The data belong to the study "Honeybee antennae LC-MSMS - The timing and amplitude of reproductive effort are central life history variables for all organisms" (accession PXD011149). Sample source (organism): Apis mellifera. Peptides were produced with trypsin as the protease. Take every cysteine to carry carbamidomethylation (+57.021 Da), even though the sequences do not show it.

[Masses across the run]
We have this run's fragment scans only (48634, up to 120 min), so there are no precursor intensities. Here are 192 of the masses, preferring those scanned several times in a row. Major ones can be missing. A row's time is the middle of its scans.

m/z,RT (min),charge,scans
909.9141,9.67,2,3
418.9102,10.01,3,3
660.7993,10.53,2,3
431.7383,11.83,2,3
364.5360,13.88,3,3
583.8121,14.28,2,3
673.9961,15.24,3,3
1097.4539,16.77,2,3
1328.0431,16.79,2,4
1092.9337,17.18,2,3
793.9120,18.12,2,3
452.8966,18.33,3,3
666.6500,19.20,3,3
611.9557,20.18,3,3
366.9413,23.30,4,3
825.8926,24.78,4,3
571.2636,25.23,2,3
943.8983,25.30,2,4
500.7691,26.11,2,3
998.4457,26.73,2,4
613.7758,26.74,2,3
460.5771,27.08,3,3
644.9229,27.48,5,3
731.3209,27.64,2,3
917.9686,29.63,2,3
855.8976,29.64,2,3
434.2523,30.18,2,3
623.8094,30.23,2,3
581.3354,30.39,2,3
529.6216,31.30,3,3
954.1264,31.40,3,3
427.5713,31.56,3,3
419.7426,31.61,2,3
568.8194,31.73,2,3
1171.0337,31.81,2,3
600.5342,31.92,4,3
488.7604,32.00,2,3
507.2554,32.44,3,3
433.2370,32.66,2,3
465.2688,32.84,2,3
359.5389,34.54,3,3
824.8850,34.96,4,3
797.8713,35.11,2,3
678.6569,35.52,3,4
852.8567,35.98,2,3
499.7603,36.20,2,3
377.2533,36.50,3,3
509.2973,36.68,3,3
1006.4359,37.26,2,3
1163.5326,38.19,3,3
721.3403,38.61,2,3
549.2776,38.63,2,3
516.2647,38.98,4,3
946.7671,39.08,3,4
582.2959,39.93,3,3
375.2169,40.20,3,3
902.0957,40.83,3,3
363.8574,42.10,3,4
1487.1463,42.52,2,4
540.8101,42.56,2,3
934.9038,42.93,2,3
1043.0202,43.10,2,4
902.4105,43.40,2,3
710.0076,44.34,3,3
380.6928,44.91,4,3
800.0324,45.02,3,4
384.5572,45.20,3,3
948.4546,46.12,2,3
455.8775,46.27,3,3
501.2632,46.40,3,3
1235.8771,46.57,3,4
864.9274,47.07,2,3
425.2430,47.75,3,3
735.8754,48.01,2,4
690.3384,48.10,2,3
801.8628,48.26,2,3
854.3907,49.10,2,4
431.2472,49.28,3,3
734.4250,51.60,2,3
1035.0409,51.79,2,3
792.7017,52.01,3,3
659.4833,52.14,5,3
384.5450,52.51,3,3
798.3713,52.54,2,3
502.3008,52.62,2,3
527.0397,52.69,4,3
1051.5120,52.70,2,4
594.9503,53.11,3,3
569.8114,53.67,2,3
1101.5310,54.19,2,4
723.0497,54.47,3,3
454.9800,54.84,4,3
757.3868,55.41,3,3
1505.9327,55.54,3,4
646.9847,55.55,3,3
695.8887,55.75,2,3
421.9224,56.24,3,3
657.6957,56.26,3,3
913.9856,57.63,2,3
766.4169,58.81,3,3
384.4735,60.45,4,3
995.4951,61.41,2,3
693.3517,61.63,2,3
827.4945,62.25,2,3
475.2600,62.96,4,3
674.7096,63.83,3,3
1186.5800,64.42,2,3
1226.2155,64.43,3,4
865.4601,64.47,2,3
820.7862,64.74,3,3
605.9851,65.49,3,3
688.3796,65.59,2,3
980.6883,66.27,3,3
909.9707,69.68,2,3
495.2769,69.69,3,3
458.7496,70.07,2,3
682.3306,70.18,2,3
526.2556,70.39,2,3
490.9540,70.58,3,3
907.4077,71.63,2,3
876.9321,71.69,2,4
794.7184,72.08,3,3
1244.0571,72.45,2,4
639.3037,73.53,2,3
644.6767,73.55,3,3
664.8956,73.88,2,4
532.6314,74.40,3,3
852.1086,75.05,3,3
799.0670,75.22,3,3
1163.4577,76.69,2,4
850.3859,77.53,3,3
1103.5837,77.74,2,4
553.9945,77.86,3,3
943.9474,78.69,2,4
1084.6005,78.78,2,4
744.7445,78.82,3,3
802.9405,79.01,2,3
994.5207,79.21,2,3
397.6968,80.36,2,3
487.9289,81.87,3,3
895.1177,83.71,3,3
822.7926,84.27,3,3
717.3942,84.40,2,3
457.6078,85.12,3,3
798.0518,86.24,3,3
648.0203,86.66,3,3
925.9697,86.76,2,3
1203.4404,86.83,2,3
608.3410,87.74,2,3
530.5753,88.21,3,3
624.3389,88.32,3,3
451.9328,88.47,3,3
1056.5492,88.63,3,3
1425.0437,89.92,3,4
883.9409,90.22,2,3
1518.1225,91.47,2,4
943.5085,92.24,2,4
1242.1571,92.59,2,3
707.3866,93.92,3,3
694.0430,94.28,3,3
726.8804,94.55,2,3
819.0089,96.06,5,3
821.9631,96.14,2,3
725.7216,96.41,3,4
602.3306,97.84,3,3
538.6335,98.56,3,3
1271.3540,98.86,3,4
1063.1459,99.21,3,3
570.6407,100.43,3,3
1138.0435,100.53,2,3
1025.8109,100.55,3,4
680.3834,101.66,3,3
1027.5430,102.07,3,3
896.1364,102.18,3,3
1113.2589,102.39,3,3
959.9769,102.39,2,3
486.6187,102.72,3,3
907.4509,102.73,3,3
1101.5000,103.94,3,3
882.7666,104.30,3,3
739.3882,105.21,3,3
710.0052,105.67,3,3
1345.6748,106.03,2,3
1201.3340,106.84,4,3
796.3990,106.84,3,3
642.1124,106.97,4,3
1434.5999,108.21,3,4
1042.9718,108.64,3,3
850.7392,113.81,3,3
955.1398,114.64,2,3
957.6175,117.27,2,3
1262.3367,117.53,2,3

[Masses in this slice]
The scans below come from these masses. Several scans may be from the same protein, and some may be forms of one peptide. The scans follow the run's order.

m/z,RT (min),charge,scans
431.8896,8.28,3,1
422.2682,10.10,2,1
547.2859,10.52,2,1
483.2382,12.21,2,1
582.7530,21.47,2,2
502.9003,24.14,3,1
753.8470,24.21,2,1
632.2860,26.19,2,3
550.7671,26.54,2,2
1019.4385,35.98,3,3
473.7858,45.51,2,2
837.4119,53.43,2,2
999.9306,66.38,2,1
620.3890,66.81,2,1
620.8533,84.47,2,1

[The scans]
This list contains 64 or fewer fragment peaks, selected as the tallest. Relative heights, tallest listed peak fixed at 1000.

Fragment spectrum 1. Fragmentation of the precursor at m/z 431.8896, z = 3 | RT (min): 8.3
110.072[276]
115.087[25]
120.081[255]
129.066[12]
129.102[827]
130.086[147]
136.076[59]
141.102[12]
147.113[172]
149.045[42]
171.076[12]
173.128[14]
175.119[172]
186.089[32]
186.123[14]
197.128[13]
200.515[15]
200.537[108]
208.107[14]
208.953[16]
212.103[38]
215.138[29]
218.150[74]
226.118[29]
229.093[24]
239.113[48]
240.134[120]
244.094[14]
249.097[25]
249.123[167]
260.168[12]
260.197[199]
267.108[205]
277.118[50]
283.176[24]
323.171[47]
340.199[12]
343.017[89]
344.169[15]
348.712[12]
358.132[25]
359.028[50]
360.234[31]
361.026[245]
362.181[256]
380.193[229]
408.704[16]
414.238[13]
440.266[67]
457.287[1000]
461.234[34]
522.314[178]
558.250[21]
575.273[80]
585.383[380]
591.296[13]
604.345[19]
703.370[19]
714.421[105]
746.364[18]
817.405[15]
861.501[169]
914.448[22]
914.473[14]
Annotation:
- 110.07: Imm-H
- 129.10: y1-H2O
- 130.09: y1-NH3
- 147.11: y1
- 218.15: y2
- 239.11: a2
- 249.10: b2-H2O
- 267.11: b2
- 340.20: int PNK
- 362.18: b3-H2O
- 380.19: b3
- 408.70: b7-NH3++
- 461.23: y4
- 558.25: y5-NH3
- 575.27: y5
- 591.30: b5
- 703.37: y6
- 817.41: y7
- 914.47: y8
Hits:
1. HEIPNKNNEAK (confident)
From: Adipocyte plasma membrane-associated protein (LOC552536, A0A7M7GAJ0)

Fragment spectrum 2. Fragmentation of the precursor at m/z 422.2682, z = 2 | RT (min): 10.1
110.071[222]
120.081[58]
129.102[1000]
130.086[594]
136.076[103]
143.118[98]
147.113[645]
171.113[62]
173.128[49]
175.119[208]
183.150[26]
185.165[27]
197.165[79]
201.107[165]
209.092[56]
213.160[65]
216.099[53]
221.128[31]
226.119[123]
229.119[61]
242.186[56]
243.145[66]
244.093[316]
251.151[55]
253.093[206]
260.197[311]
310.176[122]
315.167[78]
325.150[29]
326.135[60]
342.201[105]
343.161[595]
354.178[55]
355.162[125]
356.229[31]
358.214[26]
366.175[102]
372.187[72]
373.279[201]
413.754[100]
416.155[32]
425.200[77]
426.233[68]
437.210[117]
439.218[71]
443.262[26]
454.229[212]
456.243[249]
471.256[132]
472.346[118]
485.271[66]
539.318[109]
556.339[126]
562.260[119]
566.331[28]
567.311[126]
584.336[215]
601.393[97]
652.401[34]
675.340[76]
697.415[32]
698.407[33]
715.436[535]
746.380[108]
Annotation:
- 129.10: y1-H2O
- 130.09: y1-NH3
- 147.11: y1
- 185.17: int VL-CO
- 213.16: int VL
- 216.10: int NE-CO
- 226.12: b2-NH3
- 229.12: int EV
- 242.19: y2-H2O
- 243.15: b2
- 244.09: int NE
- 260.20: y2
- 325.15: int NEV-H2O
- 342.20: int EVL
- 343.16: int NEV
- 354.18: b3-H2O
- 355.16: b3-NH3
- 372.19: b3
- 373.28: y3
- 413.75: prec-NH3++
- 443.26: a4
- 454.23: b4-NH3
- 456.24: int NEVL
- 471.26: b4
- 472.35: y4
- 566.33: b5-H2O
- 567.31: b5-NH3
- 584.34: b5
- 601.39: y5
- 697.42: b6
- 698.41: y6-NH3
- 715.44: y6
Hits:
1. KNEVLLK (confident)
From: Adipocyte plasma membrane-associated protein (LOC552536, A0A7M7GAJ0)

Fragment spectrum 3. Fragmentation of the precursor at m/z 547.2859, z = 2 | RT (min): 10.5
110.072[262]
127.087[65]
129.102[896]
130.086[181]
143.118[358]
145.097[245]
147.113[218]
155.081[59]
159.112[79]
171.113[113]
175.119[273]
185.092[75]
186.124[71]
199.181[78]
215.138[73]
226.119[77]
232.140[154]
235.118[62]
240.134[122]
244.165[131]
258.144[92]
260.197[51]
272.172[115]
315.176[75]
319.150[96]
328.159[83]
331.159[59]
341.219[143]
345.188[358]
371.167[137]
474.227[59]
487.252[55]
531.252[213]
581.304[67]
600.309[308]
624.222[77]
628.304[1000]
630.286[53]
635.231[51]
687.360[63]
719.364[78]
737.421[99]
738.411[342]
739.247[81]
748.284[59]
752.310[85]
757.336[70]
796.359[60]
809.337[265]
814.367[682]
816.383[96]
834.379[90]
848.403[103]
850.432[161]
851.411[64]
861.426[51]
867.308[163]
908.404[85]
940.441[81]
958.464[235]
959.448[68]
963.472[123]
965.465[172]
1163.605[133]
Annotation:
- 129.10: y1-H2O
- 130.09: y1-NH3
- 147.11: y1
- 226.12: b2-H2O
- 260.20: y2
- 474.23: b8++
- 719.36: y6-NH3
- 834.38: b7
- 850.43: y7
- 965.47: y8
Hits:
1. KDNFNSQIK (probable)
From: Adipocyte plasma membrane-associated protein (LOC552536, A0A7M7GAJ0)

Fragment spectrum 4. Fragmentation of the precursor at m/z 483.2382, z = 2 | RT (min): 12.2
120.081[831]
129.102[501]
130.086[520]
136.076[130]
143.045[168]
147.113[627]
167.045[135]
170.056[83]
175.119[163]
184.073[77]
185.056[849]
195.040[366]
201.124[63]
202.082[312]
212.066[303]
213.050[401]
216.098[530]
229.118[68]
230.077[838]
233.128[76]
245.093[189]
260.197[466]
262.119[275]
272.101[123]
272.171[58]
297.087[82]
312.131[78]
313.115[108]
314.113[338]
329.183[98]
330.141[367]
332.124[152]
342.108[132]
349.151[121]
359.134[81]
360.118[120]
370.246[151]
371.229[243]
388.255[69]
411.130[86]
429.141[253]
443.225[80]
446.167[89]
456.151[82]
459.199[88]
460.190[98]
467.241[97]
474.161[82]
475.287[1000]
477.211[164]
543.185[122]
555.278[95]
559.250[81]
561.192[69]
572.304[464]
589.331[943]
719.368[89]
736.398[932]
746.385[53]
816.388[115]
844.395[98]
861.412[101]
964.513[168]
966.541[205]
Annotation:
- 120.08: Imm-F
- 129.10: y1-H2O
- 130.09: y1-NH3
- 147.11: y1
- 202.08: a2
- 212.07: b2-H2O
- 213.05: b2-NH3
- 216.10: int SQ
- 230.08: b2
- 260.20: y2
- 262.12: int NF
- 312.13: int NSQ-H2O
- 329.18: int SQI
- 330.14: int NSQ
- 349.15: a3
- 359.13: b3-H2O
- 360.12: b3-NH3
- 370.25: y3-H2O
- 371.23: y3-NH3
- 388.26: y3
- 443.23: int NSQI
- 474.16: b4-NH3
- 475.29: y4
- 477.21: int FNSQ
- 561.19: b5-NH3
- 572.30: y5-NH3
- 589.33: y5
- 719.37: y6-NH3
- 736.40: y6
Hits:
1. DNFNSQIK (confident)
From: Adipocyte plasma membrane-associated protein (LOC552536, A0A7M7GAJ0)

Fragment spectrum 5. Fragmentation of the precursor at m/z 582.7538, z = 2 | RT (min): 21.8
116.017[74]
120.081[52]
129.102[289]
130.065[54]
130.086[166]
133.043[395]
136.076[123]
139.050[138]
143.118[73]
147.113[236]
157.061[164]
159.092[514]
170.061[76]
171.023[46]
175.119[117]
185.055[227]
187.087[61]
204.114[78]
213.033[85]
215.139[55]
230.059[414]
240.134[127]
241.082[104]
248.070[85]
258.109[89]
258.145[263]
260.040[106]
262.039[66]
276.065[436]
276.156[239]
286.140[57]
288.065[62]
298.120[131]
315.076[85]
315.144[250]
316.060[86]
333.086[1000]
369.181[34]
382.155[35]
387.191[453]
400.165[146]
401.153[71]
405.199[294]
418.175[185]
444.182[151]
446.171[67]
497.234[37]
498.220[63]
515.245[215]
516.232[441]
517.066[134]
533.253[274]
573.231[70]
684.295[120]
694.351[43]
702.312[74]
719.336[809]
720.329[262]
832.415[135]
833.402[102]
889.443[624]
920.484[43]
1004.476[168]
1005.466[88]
Annotation:
- 129.10: y1-H2O
- 130.09: y1-NH3
- 133.04: a1
- 147.11: y1
- 159.09: Imm-W
- 248.07: a2
- 258.11: int QE
- 258.15: y2-H2O
- 276.07: b2
- 276.16: y2
- 286.14: int DGL
- 315.08: b3-H2O
- 315.14: int WQ
- 333.09: b3
- 387.19: y3-H2O
- 405.20: y3
- 418.18: a4
- 446.17: b4
- 515.25: y4-H2O
- 516.23: y4-NH3
- 533.25: y4
- 573.23: int WQEE
- 702.31: y5-NH3
- 719.34: y5
- 832.42: y6
- 889.44: y7
- 1004.48: y8
Hits:
1. CDGLWQEEK (confident)
From: Adipocyte plasma membrane-associated protein (LOC552536, A0A7M7GAJ0)

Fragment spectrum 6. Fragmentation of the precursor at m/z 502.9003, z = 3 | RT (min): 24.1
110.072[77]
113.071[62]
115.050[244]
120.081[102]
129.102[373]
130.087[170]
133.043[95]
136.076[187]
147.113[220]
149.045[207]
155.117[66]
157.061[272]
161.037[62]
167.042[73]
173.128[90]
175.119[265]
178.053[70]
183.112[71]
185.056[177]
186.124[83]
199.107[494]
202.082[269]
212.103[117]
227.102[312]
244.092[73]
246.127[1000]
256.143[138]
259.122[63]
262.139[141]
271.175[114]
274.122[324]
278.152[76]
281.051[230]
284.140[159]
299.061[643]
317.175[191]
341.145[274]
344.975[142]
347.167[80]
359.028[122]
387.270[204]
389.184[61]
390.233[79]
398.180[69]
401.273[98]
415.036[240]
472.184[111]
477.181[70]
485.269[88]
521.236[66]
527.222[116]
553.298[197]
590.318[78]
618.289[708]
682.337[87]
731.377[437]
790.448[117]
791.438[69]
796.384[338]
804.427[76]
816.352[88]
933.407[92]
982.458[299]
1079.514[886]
Annotation:
- 129.10: y1-H2O
- 130.09: y1-NH3
- 136.08: Imm-Y
- 147.11: y1
- 185.06: b2-NH3
- 202.08: b2
- 262.14: y2
- 341.15: int NPE
- 390.23: y3
- 398.18: int PWN
- 527.22: int EPWN
- 553.30: y4
- 682.34: y5
- 796.38: y6
- 982.46: y7
- 1079.51: y8
Hits:
1. SNPEPWNEYKDK (confident)
From: Cytochrome c oxidase subunit NDUFA4 (552809, A0A7M7GZJ3)

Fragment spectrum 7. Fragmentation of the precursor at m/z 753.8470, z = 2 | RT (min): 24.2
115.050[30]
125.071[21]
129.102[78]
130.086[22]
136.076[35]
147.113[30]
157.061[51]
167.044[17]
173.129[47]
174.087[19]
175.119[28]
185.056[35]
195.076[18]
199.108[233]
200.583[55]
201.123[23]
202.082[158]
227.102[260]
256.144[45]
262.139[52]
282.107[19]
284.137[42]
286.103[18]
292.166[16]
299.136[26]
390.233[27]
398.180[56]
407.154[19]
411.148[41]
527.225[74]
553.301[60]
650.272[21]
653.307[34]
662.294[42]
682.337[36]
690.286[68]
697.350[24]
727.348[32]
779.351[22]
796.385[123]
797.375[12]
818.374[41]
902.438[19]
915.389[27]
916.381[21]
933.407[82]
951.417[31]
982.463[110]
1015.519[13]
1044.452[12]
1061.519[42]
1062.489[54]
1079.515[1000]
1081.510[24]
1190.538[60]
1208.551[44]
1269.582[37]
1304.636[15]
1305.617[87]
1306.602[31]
The same neutral mass as scan 6, at another charge and at about the same time. Shared peaks include scan 6's y1, y2, y3, y4, y5, y6, y7 and y8.
Annotation:
- 129.10: y1-H2O
- 130.09: y1-NH3
- 136.08: Imm-Y
- 147.11: y1
- 174.09: a2
- 185.06: b2-NH3
- 199.11: int PE-CO
- 202.08: b2
- 227.10: int PE
- 256.14: int PW-CO
- 262.14: y2
- 282.11: b3-NH3
- 284.14: int PW
- 292.17: int YK
- 299.14: b3
- 390.23: y3
- 398.18: int PWN
- 407.15: int NEY
- 411.15: b4-NH3
- 527.23: int EPWN
- 553.30: y4
- 653.31: y10++
- 682.34: y5
- 690.29: int PWNEY
- 779.35: y6-NH3
- 796.39: y6
- 982.46: y7
- 1061.52: y8-H2O
- 1062.49: y8-NH3
- 1079.52: y8
- 1190.54: y9-H2O
- 1208.55: y9
- 1305.62: y10
Hits:
1. SNPEPWNEYKDK (confident)
From: Cytochrome c oxidase subunit NDUFA4 (552809, A0A7M7GZJ3)

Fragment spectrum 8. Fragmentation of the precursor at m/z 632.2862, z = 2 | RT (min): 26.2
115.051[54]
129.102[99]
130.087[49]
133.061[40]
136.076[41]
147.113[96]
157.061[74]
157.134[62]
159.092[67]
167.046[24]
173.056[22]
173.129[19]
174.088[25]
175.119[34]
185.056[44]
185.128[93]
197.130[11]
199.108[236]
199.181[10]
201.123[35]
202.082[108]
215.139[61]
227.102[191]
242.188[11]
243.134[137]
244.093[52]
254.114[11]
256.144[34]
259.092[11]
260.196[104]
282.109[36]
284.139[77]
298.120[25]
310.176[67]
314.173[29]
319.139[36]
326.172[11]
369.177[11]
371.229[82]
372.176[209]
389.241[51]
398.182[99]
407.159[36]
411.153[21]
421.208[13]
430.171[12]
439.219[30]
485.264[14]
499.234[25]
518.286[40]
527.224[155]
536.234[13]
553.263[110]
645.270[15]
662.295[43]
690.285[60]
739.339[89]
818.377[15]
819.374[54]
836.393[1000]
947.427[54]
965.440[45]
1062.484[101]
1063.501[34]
Against scan 6, this peptide measures about 243.12 Da lighter. The peaks in common include scan 6's b2 and y1. Moved by the same mass: scan 6's y4 to 310.18 (y2 here), y5 to 439.22 (y3 here), y6 to 553.26 (y4 here), y7 to 739.34 (y5 here), y8 to 836.39 (y6 here).
Annotation:
- 129.10: y1-H2O
- 130.09: y1-NH3
- 136.08: Imm-Y
- 147.11: y1
- 159.09: Imm-W
- 174.09: a2
- 185.06: b2-NH3
- 199.11: int PE-CO
- 202.08: b2
- 227.10: int PE
- 244.09: int NE
- 256.14: int PW-CO
- 282.11: b3-NH3
- 284.14: int PW
- 310.18: y2
- 398.18: int PWN
- 407.16: int NEY
- 411.15: b4-NH3
- 421.21: y3-H2O
- 430.17: int WNE
- 439.22: y3
- 527.22: int EPWN
- 536.23: y4-NH3
- 553.26: y4
- 690.29: int PWNEY
- 739.34: y5
- 818.38: y6-H2O
- 819.37: y6-NH3
- 836.39: y6
- 947.43: y7-H2O
- 965.44: y7
- 1062.48: y8
Hits:
1. SNPEPWNEYK (confident)
From: Cytochrome c oxidase subunit NDUFA4 (552809, A0A7M7GZJ3)

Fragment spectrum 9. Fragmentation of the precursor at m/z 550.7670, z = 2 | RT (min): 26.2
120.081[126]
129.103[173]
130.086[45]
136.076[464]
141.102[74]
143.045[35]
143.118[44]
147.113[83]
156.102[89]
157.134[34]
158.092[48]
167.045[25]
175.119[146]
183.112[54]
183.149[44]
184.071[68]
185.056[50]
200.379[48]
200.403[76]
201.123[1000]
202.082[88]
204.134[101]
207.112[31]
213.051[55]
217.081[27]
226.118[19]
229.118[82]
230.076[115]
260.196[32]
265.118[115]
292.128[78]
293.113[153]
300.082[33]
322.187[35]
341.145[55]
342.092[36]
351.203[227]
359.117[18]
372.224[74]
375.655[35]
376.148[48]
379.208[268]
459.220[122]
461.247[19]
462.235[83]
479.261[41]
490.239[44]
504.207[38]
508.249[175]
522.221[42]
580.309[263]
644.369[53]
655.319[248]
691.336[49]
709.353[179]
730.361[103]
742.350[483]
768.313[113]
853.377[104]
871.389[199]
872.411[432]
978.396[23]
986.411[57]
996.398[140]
Annotation:
- 120.08: Imm-F
- 129.10: y1-H2O
- 130.09: y1-NH3
- 136.08: Imm-Y
- 147.11: y1
- 201.12: a2
- 204.13: y2
- 229.12: b2
- 265.12: int YE-CO
- 293.11: int YE
- 351.20: y3
- 461.25: y4-H2O
- 462.24: y4-NH3
- 479.26: y4
- 522.22: int YETQ
- 580.31: y5
- 691.34: y6-H2O
- 709.35: y6
- 872.41: y7
Hits:
1. DIYETQFGK (confident)
From: Adipocyte plasma membrane-associated protein (LOC552536, A0A7M7GAJ0)
Further peaks fit a co-eluting peptide: NDESFEGFR/2 at m/z 550.74, with y1 175.12, b2 230.08, y2 322.19, b3 359.12, y3 379.21, y4 508.25, y5 655.32, y6 742.35, y7 871.39

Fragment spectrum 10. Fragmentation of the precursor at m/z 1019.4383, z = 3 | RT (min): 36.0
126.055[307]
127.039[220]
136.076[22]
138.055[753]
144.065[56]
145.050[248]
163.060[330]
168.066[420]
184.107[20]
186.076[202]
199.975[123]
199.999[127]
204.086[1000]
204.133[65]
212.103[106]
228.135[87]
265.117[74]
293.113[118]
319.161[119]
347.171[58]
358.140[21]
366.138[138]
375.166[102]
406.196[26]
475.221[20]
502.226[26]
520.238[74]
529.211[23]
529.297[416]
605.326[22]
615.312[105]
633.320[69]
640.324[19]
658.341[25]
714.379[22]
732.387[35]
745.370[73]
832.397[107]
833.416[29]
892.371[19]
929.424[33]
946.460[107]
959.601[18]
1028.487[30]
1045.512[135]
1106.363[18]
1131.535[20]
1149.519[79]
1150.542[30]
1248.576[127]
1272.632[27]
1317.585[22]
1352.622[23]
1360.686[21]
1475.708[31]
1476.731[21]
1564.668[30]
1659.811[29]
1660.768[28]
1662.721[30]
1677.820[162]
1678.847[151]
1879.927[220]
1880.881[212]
Annotation:
- 136.08: Imm-Y
- 138.06: oxonium HexNAc fragment
- 144.07: oxonium HexNAc fragment
- 168.07: oxonium HexNAc-2H2O
- 186.08: oxonium HexNAc-H2O
- 204.09: oxonium HexNAc
- 204.13: y2
- 228.14: int IN
- 265.12: a2
- 293.11: b2
- 319.16: y3
- 366.14: oxonium HexHexNAc
- 406.20: b3
- 502.23: b4-H2O
- 520.24: b4
- 529.30: y5
- 605.33: a5
- 615.31: b5-H2O
- 633.32: b5
- 640.32: y6-H2O
- 658.34: y6
- 714.38: b6-H2O
- 732.39: b6
- 745.37: y7
- 832.40: y8
- 929.42: y9-NH3
- 946.46: y9
- 1028.49: y10-NH3
- 1045.51: y10
- 1131.54: b10-H2O
- 1149.52: b10
- 1272.63: y12
- 1677.82: Y0
- 1880.88: Y1
Hits:
1. EYINIVN(+1378.48)SSEPIDGK (probable)
From: Adipocyte plasma membrane-associated protein (LOC552536, A0A7M7GAJ0)

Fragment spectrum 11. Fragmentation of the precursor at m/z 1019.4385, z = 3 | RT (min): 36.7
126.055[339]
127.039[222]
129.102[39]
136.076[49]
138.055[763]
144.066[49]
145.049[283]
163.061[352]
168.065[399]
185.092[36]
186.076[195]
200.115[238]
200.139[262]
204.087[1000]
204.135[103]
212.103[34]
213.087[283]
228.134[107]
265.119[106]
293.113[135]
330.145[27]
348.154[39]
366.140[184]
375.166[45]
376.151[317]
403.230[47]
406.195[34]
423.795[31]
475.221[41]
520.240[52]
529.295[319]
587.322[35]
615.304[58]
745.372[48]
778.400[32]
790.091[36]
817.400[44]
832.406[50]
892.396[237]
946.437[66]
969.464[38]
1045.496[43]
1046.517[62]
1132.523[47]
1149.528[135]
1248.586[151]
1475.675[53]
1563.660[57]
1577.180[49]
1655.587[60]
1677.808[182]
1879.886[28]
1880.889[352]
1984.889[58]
Annotation:
- 129.10: y1-H2O
- 136.08: Imm-Y
- 138.06: oxonium HexNAc fragment
- 144.07: oxonium HexNAc fragment
- 168.07: oxonium HexNAc-2H2O
- 186.08: oxonium HexNAc-H2O
- 200.14: int IN-CO
- 204.09: oxonium HexNAc
- 204.14: y2
- 228.13: int IN
- 265.12: a2
- 293.11: b2
- 366.14: oxonium HexHexNAc
- 406.20: b3
- 520.24: b4
- 529.30: y5
- 615.30: b5-H2O
- 745.37: y7
- 832.41: y8
- 946.44: y9
- 1045.50: y10
- 1132.52: b10-NH3
- 1149.53: b10
- 1677.81: Y0
- 1880.89: Y1
Hits:
1. EYINIVN(+1378.48)SSEPIDGK (probable)
From: Adipocyte plasma membrane-associated protein (LOC552536, A0A7M7GAJ0)

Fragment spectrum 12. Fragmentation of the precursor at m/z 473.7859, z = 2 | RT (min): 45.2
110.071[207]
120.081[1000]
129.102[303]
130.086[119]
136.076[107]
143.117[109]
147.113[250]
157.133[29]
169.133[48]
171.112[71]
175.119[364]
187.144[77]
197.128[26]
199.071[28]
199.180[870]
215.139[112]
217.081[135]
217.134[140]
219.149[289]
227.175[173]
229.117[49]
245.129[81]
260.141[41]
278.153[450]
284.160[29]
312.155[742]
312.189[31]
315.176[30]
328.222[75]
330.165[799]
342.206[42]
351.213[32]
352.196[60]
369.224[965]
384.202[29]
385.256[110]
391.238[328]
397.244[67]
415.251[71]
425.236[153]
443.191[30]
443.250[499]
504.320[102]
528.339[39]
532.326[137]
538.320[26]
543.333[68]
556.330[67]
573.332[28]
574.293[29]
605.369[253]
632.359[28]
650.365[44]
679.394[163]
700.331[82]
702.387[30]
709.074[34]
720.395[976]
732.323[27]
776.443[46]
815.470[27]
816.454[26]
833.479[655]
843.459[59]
Annotation:
- 129.10: y1-H2O
- 130.09: y1-NH3
- 147.11: y1
- 187.14: int TL-CO
- 197.13: int TL-H2O
- 199.07: int DT-H2O
- 199.18: a2
- 215.14: int TL
- 217.08: int DT
- 227.18: b2
- 229.12: int LD
- 245.13: int LM
- 260.14: y2-H2O
- 278.15: y2
- 312.16: int LDT-H2O
- 328.22: int TLL
- 330.17: int LDT
- 342.21: b3
- 391.24: y3
- 415.25: a4
- 425.24: b4-H2O
- 443.25: b4
- 504.32: y4
- 528.34: a5
- 538.32: b5-H2O
- 556.33: b5
- 605.37: y5
- 702.39: y6-H2O
- 720.40: y6
- 815.47: y7-H2O
- 816.45: y7-NH3
- 833.48: y7
Hits:
1. ILDTLLMK (confident)
From: Adipocyte plasma membrane-associated protein (LOC552536, A0A7M7GAJ0)

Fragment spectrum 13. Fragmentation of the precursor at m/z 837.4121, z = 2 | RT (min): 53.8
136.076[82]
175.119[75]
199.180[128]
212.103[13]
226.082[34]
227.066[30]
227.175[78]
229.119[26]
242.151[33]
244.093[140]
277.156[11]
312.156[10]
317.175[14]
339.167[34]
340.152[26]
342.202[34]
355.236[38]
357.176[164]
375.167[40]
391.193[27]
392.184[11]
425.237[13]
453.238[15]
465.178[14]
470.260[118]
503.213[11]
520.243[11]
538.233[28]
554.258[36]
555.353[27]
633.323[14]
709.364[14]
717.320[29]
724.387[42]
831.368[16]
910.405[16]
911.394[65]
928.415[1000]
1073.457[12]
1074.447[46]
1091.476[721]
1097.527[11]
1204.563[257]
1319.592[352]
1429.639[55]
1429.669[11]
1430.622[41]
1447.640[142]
Annotation:
- 136.08: Imm-Y
- 175.12: y1
- 199.18: a2
- 212.10: int PN
- 227.18: b2
- 229.12: int DI
- 242.15: int LQ
- 244.09: int QD
- 277.16: int IY
- 355.24: b3
- 357.18: int LQD
- 375.17: int YPN
- 391.19: y3
- 392.18: int DIY
- 453.24: b4-NH3
- 470.26: b4
- 520.24: int QDIY
- 538.23: int YPNY
- 554.26: y4
- 717.32: y5
- 831.37: y6
- 910.41: y7-H2O
- 911.39: y7-NH3
- 928.42: y7
- 1073.46: y8-H2O
- 1074.45: y8-NH3
- 1091.48: y8
- 1204.56: y9
- 1319.59: y10
- 1429.64: y11-H2O
- 1430.62: y11-NH3
- 1447.64: y11
Hits:
1. LLQDIYPNYYSER (confident)
From: Adipocyte plasma membrane-associated protein (LOC552536, A0A7M7GAJ0)

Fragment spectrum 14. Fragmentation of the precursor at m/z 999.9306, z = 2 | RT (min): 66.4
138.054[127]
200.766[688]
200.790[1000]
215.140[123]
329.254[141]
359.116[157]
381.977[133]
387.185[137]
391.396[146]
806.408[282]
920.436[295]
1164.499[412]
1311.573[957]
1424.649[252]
Annotation:
- 359.12: int DNE
- 806.41: y6
- 920.44: y7
- 1164.50: y9
- 1311.57: y10
- 1424.65: y11
Hits:
1. ESDNELFEDNPEEYIR (probable)
From: Exportin-2 (411865, A0A7M7R5K2)

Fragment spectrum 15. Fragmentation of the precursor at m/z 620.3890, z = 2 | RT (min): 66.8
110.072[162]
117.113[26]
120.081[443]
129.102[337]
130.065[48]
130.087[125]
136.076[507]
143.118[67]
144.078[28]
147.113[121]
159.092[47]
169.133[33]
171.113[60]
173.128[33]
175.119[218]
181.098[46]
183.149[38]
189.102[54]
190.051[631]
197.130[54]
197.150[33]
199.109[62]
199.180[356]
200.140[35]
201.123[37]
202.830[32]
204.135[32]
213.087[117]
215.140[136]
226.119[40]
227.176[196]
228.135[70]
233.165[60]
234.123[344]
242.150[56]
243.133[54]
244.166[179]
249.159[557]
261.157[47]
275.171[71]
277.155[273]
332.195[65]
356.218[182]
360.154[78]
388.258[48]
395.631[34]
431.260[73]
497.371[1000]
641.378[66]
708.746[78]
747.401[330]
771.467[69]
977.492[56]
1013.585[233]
Annotation:
- 129.10: y1-H2O
- 130.09: y1-NH3
- 147.11: y1
- 199.18: a2
- 227.18: b2
- 261.16: y2
- 332.20: y3
- 356.22: b3
- 431.26: y4
- 771.47: y7
- 1013.59: y9
Hits:
1. IIELLQVVANK (confident)
From: Protein unc-13 homolog 4B isoform X3 (LOC408959, A0A7M7GN95)

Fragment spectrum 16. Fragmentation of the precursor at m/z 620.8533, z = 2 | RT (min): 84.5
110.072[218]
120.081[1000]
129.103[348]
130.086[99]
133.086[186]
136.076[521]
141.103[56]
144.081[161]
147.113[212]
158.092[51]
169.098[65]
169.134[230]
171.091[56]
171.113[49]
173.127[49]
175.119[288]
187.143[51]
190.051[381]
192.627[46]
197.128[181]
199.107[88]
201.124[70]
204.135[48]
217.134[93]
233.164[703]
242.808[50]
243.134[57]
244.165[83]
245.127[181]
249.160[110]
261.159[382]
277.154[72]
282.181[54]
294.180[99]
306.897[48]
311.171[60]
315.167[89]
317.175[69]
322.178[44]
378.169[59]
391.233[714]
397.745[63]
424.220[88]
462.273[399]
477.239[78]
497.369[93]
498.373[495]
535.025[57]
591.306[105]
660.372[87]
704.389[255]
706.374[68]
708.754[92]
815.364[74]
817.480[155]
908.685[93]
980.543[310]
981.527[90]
Annotation:
- 120.08: Imm-F
- 129.10: y1-H2O
- 130.09: y1-NH3
- 136.08: Imm-Y
- 141.10: int AP-CO
- 147.11: y1
- 169.10: int AP
- 217.13: int PF-CO
- 233.16: a2
- 243.13: int IE
- 245.13: int PF
- 261.16: b2
- 277.15: y2-NH3
- 294.18: y2
- 391.23: y3
- 424.22: b3
- 462.27: y4
- 591.31: y5
- 704.39: y6
- 817.48: y7
- 980.54: y8
Hits:
1. LFYLIEAPFK (confident)
From: Adipocyte plasma membrane-associated protein (LOC552536, A0A7M7GAJ0)

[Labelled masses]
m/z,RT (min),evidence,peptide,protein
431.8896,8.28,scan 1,HEIPNKNNEAK,Adipocyte plasma membrane-associated protein (A0A7M7GAJ0)
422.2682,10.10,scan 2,KNEVLLK,Adipocyte plasma membrane-associated protein (A0A7M7GAJ0)
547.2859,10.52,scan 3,KDNFNSQIK,Adipocyte plasma membrane-associated protein (A0A7M7GAJ0)
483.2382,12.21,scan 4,DNFNSQIK,Adipocyte plasma membrane-associated protein (A0A7M7GAJ0)
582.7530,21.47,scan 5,CDGLWQEEK,Adipocyte plasma membrane-associated protein (A0A7M7GAJ0)
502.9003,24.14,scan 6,SNPEPWNEYKDK,Cytochrome c oxidase subunit NDUFA4 (A0A7M7GZJ3)
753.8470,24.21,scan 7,SNPEPWNEYKDK,Cytochrome c oxidase subunit NDUFA4 (A0A7M7GZJ3)
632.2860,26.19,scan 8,SNPEPWNEYK,Cytochrome c oxidase subunit NDUFA4 (A0A7M7GZJ3)
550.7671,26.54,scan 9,DIYETQFGK,Adipocyte plasma membrane-associated protein (A0A7M7GAJ0)
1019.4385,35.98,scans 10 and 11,EYINIVN(+1378.48)SSEPIDGK,Adipocyte plasma membrane-associated protein (A0A7M7GAJ0)
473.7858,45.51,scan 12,ILDTLLMK,Adipocyte plasma membrane-associated protein (A0A7M7GAJ0)
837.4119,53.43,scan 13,LLQDIYPNYYSER,Adipocyte plasma membrane-associated protein (A0A7M7GAJ0)
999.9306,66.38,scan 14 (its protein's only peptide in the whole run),ESDNELFEDNPEEYIR,Exportin-2 (A0A7M7R5K2) (rests on one peptide)
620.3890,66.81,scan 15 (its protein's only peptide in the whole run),IIELLQVVANK,Protein unc-13 homolog 4B isoform X3 (A0A7M7GN95) (rests on one peptide)
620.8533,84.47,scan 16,LFYLIEAPFK,Adipocyte plasma membrane-associated protein (A0A7M7GAJ0)

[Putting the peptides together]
- Scans 1, 2, 3, 4, 5, 9, 10, 11, 12, 13 and 16: 10 peptides of Adipocyte plasma membrane-associated protein (LOC552536, A0A7M7GAJ0). These scans cover residues 102-110, 143-157, 208-214, 308-330, 361-368, 521-529, 549-559 and 569-577 of its 590 residues.
- Scans 6, 7 and 8: 2 peptides of Cytochrome c oxidase subunit NDUFA4 (552809, A0A7M7GZJ3). These scans cover residues 54-65 of its 85 residues.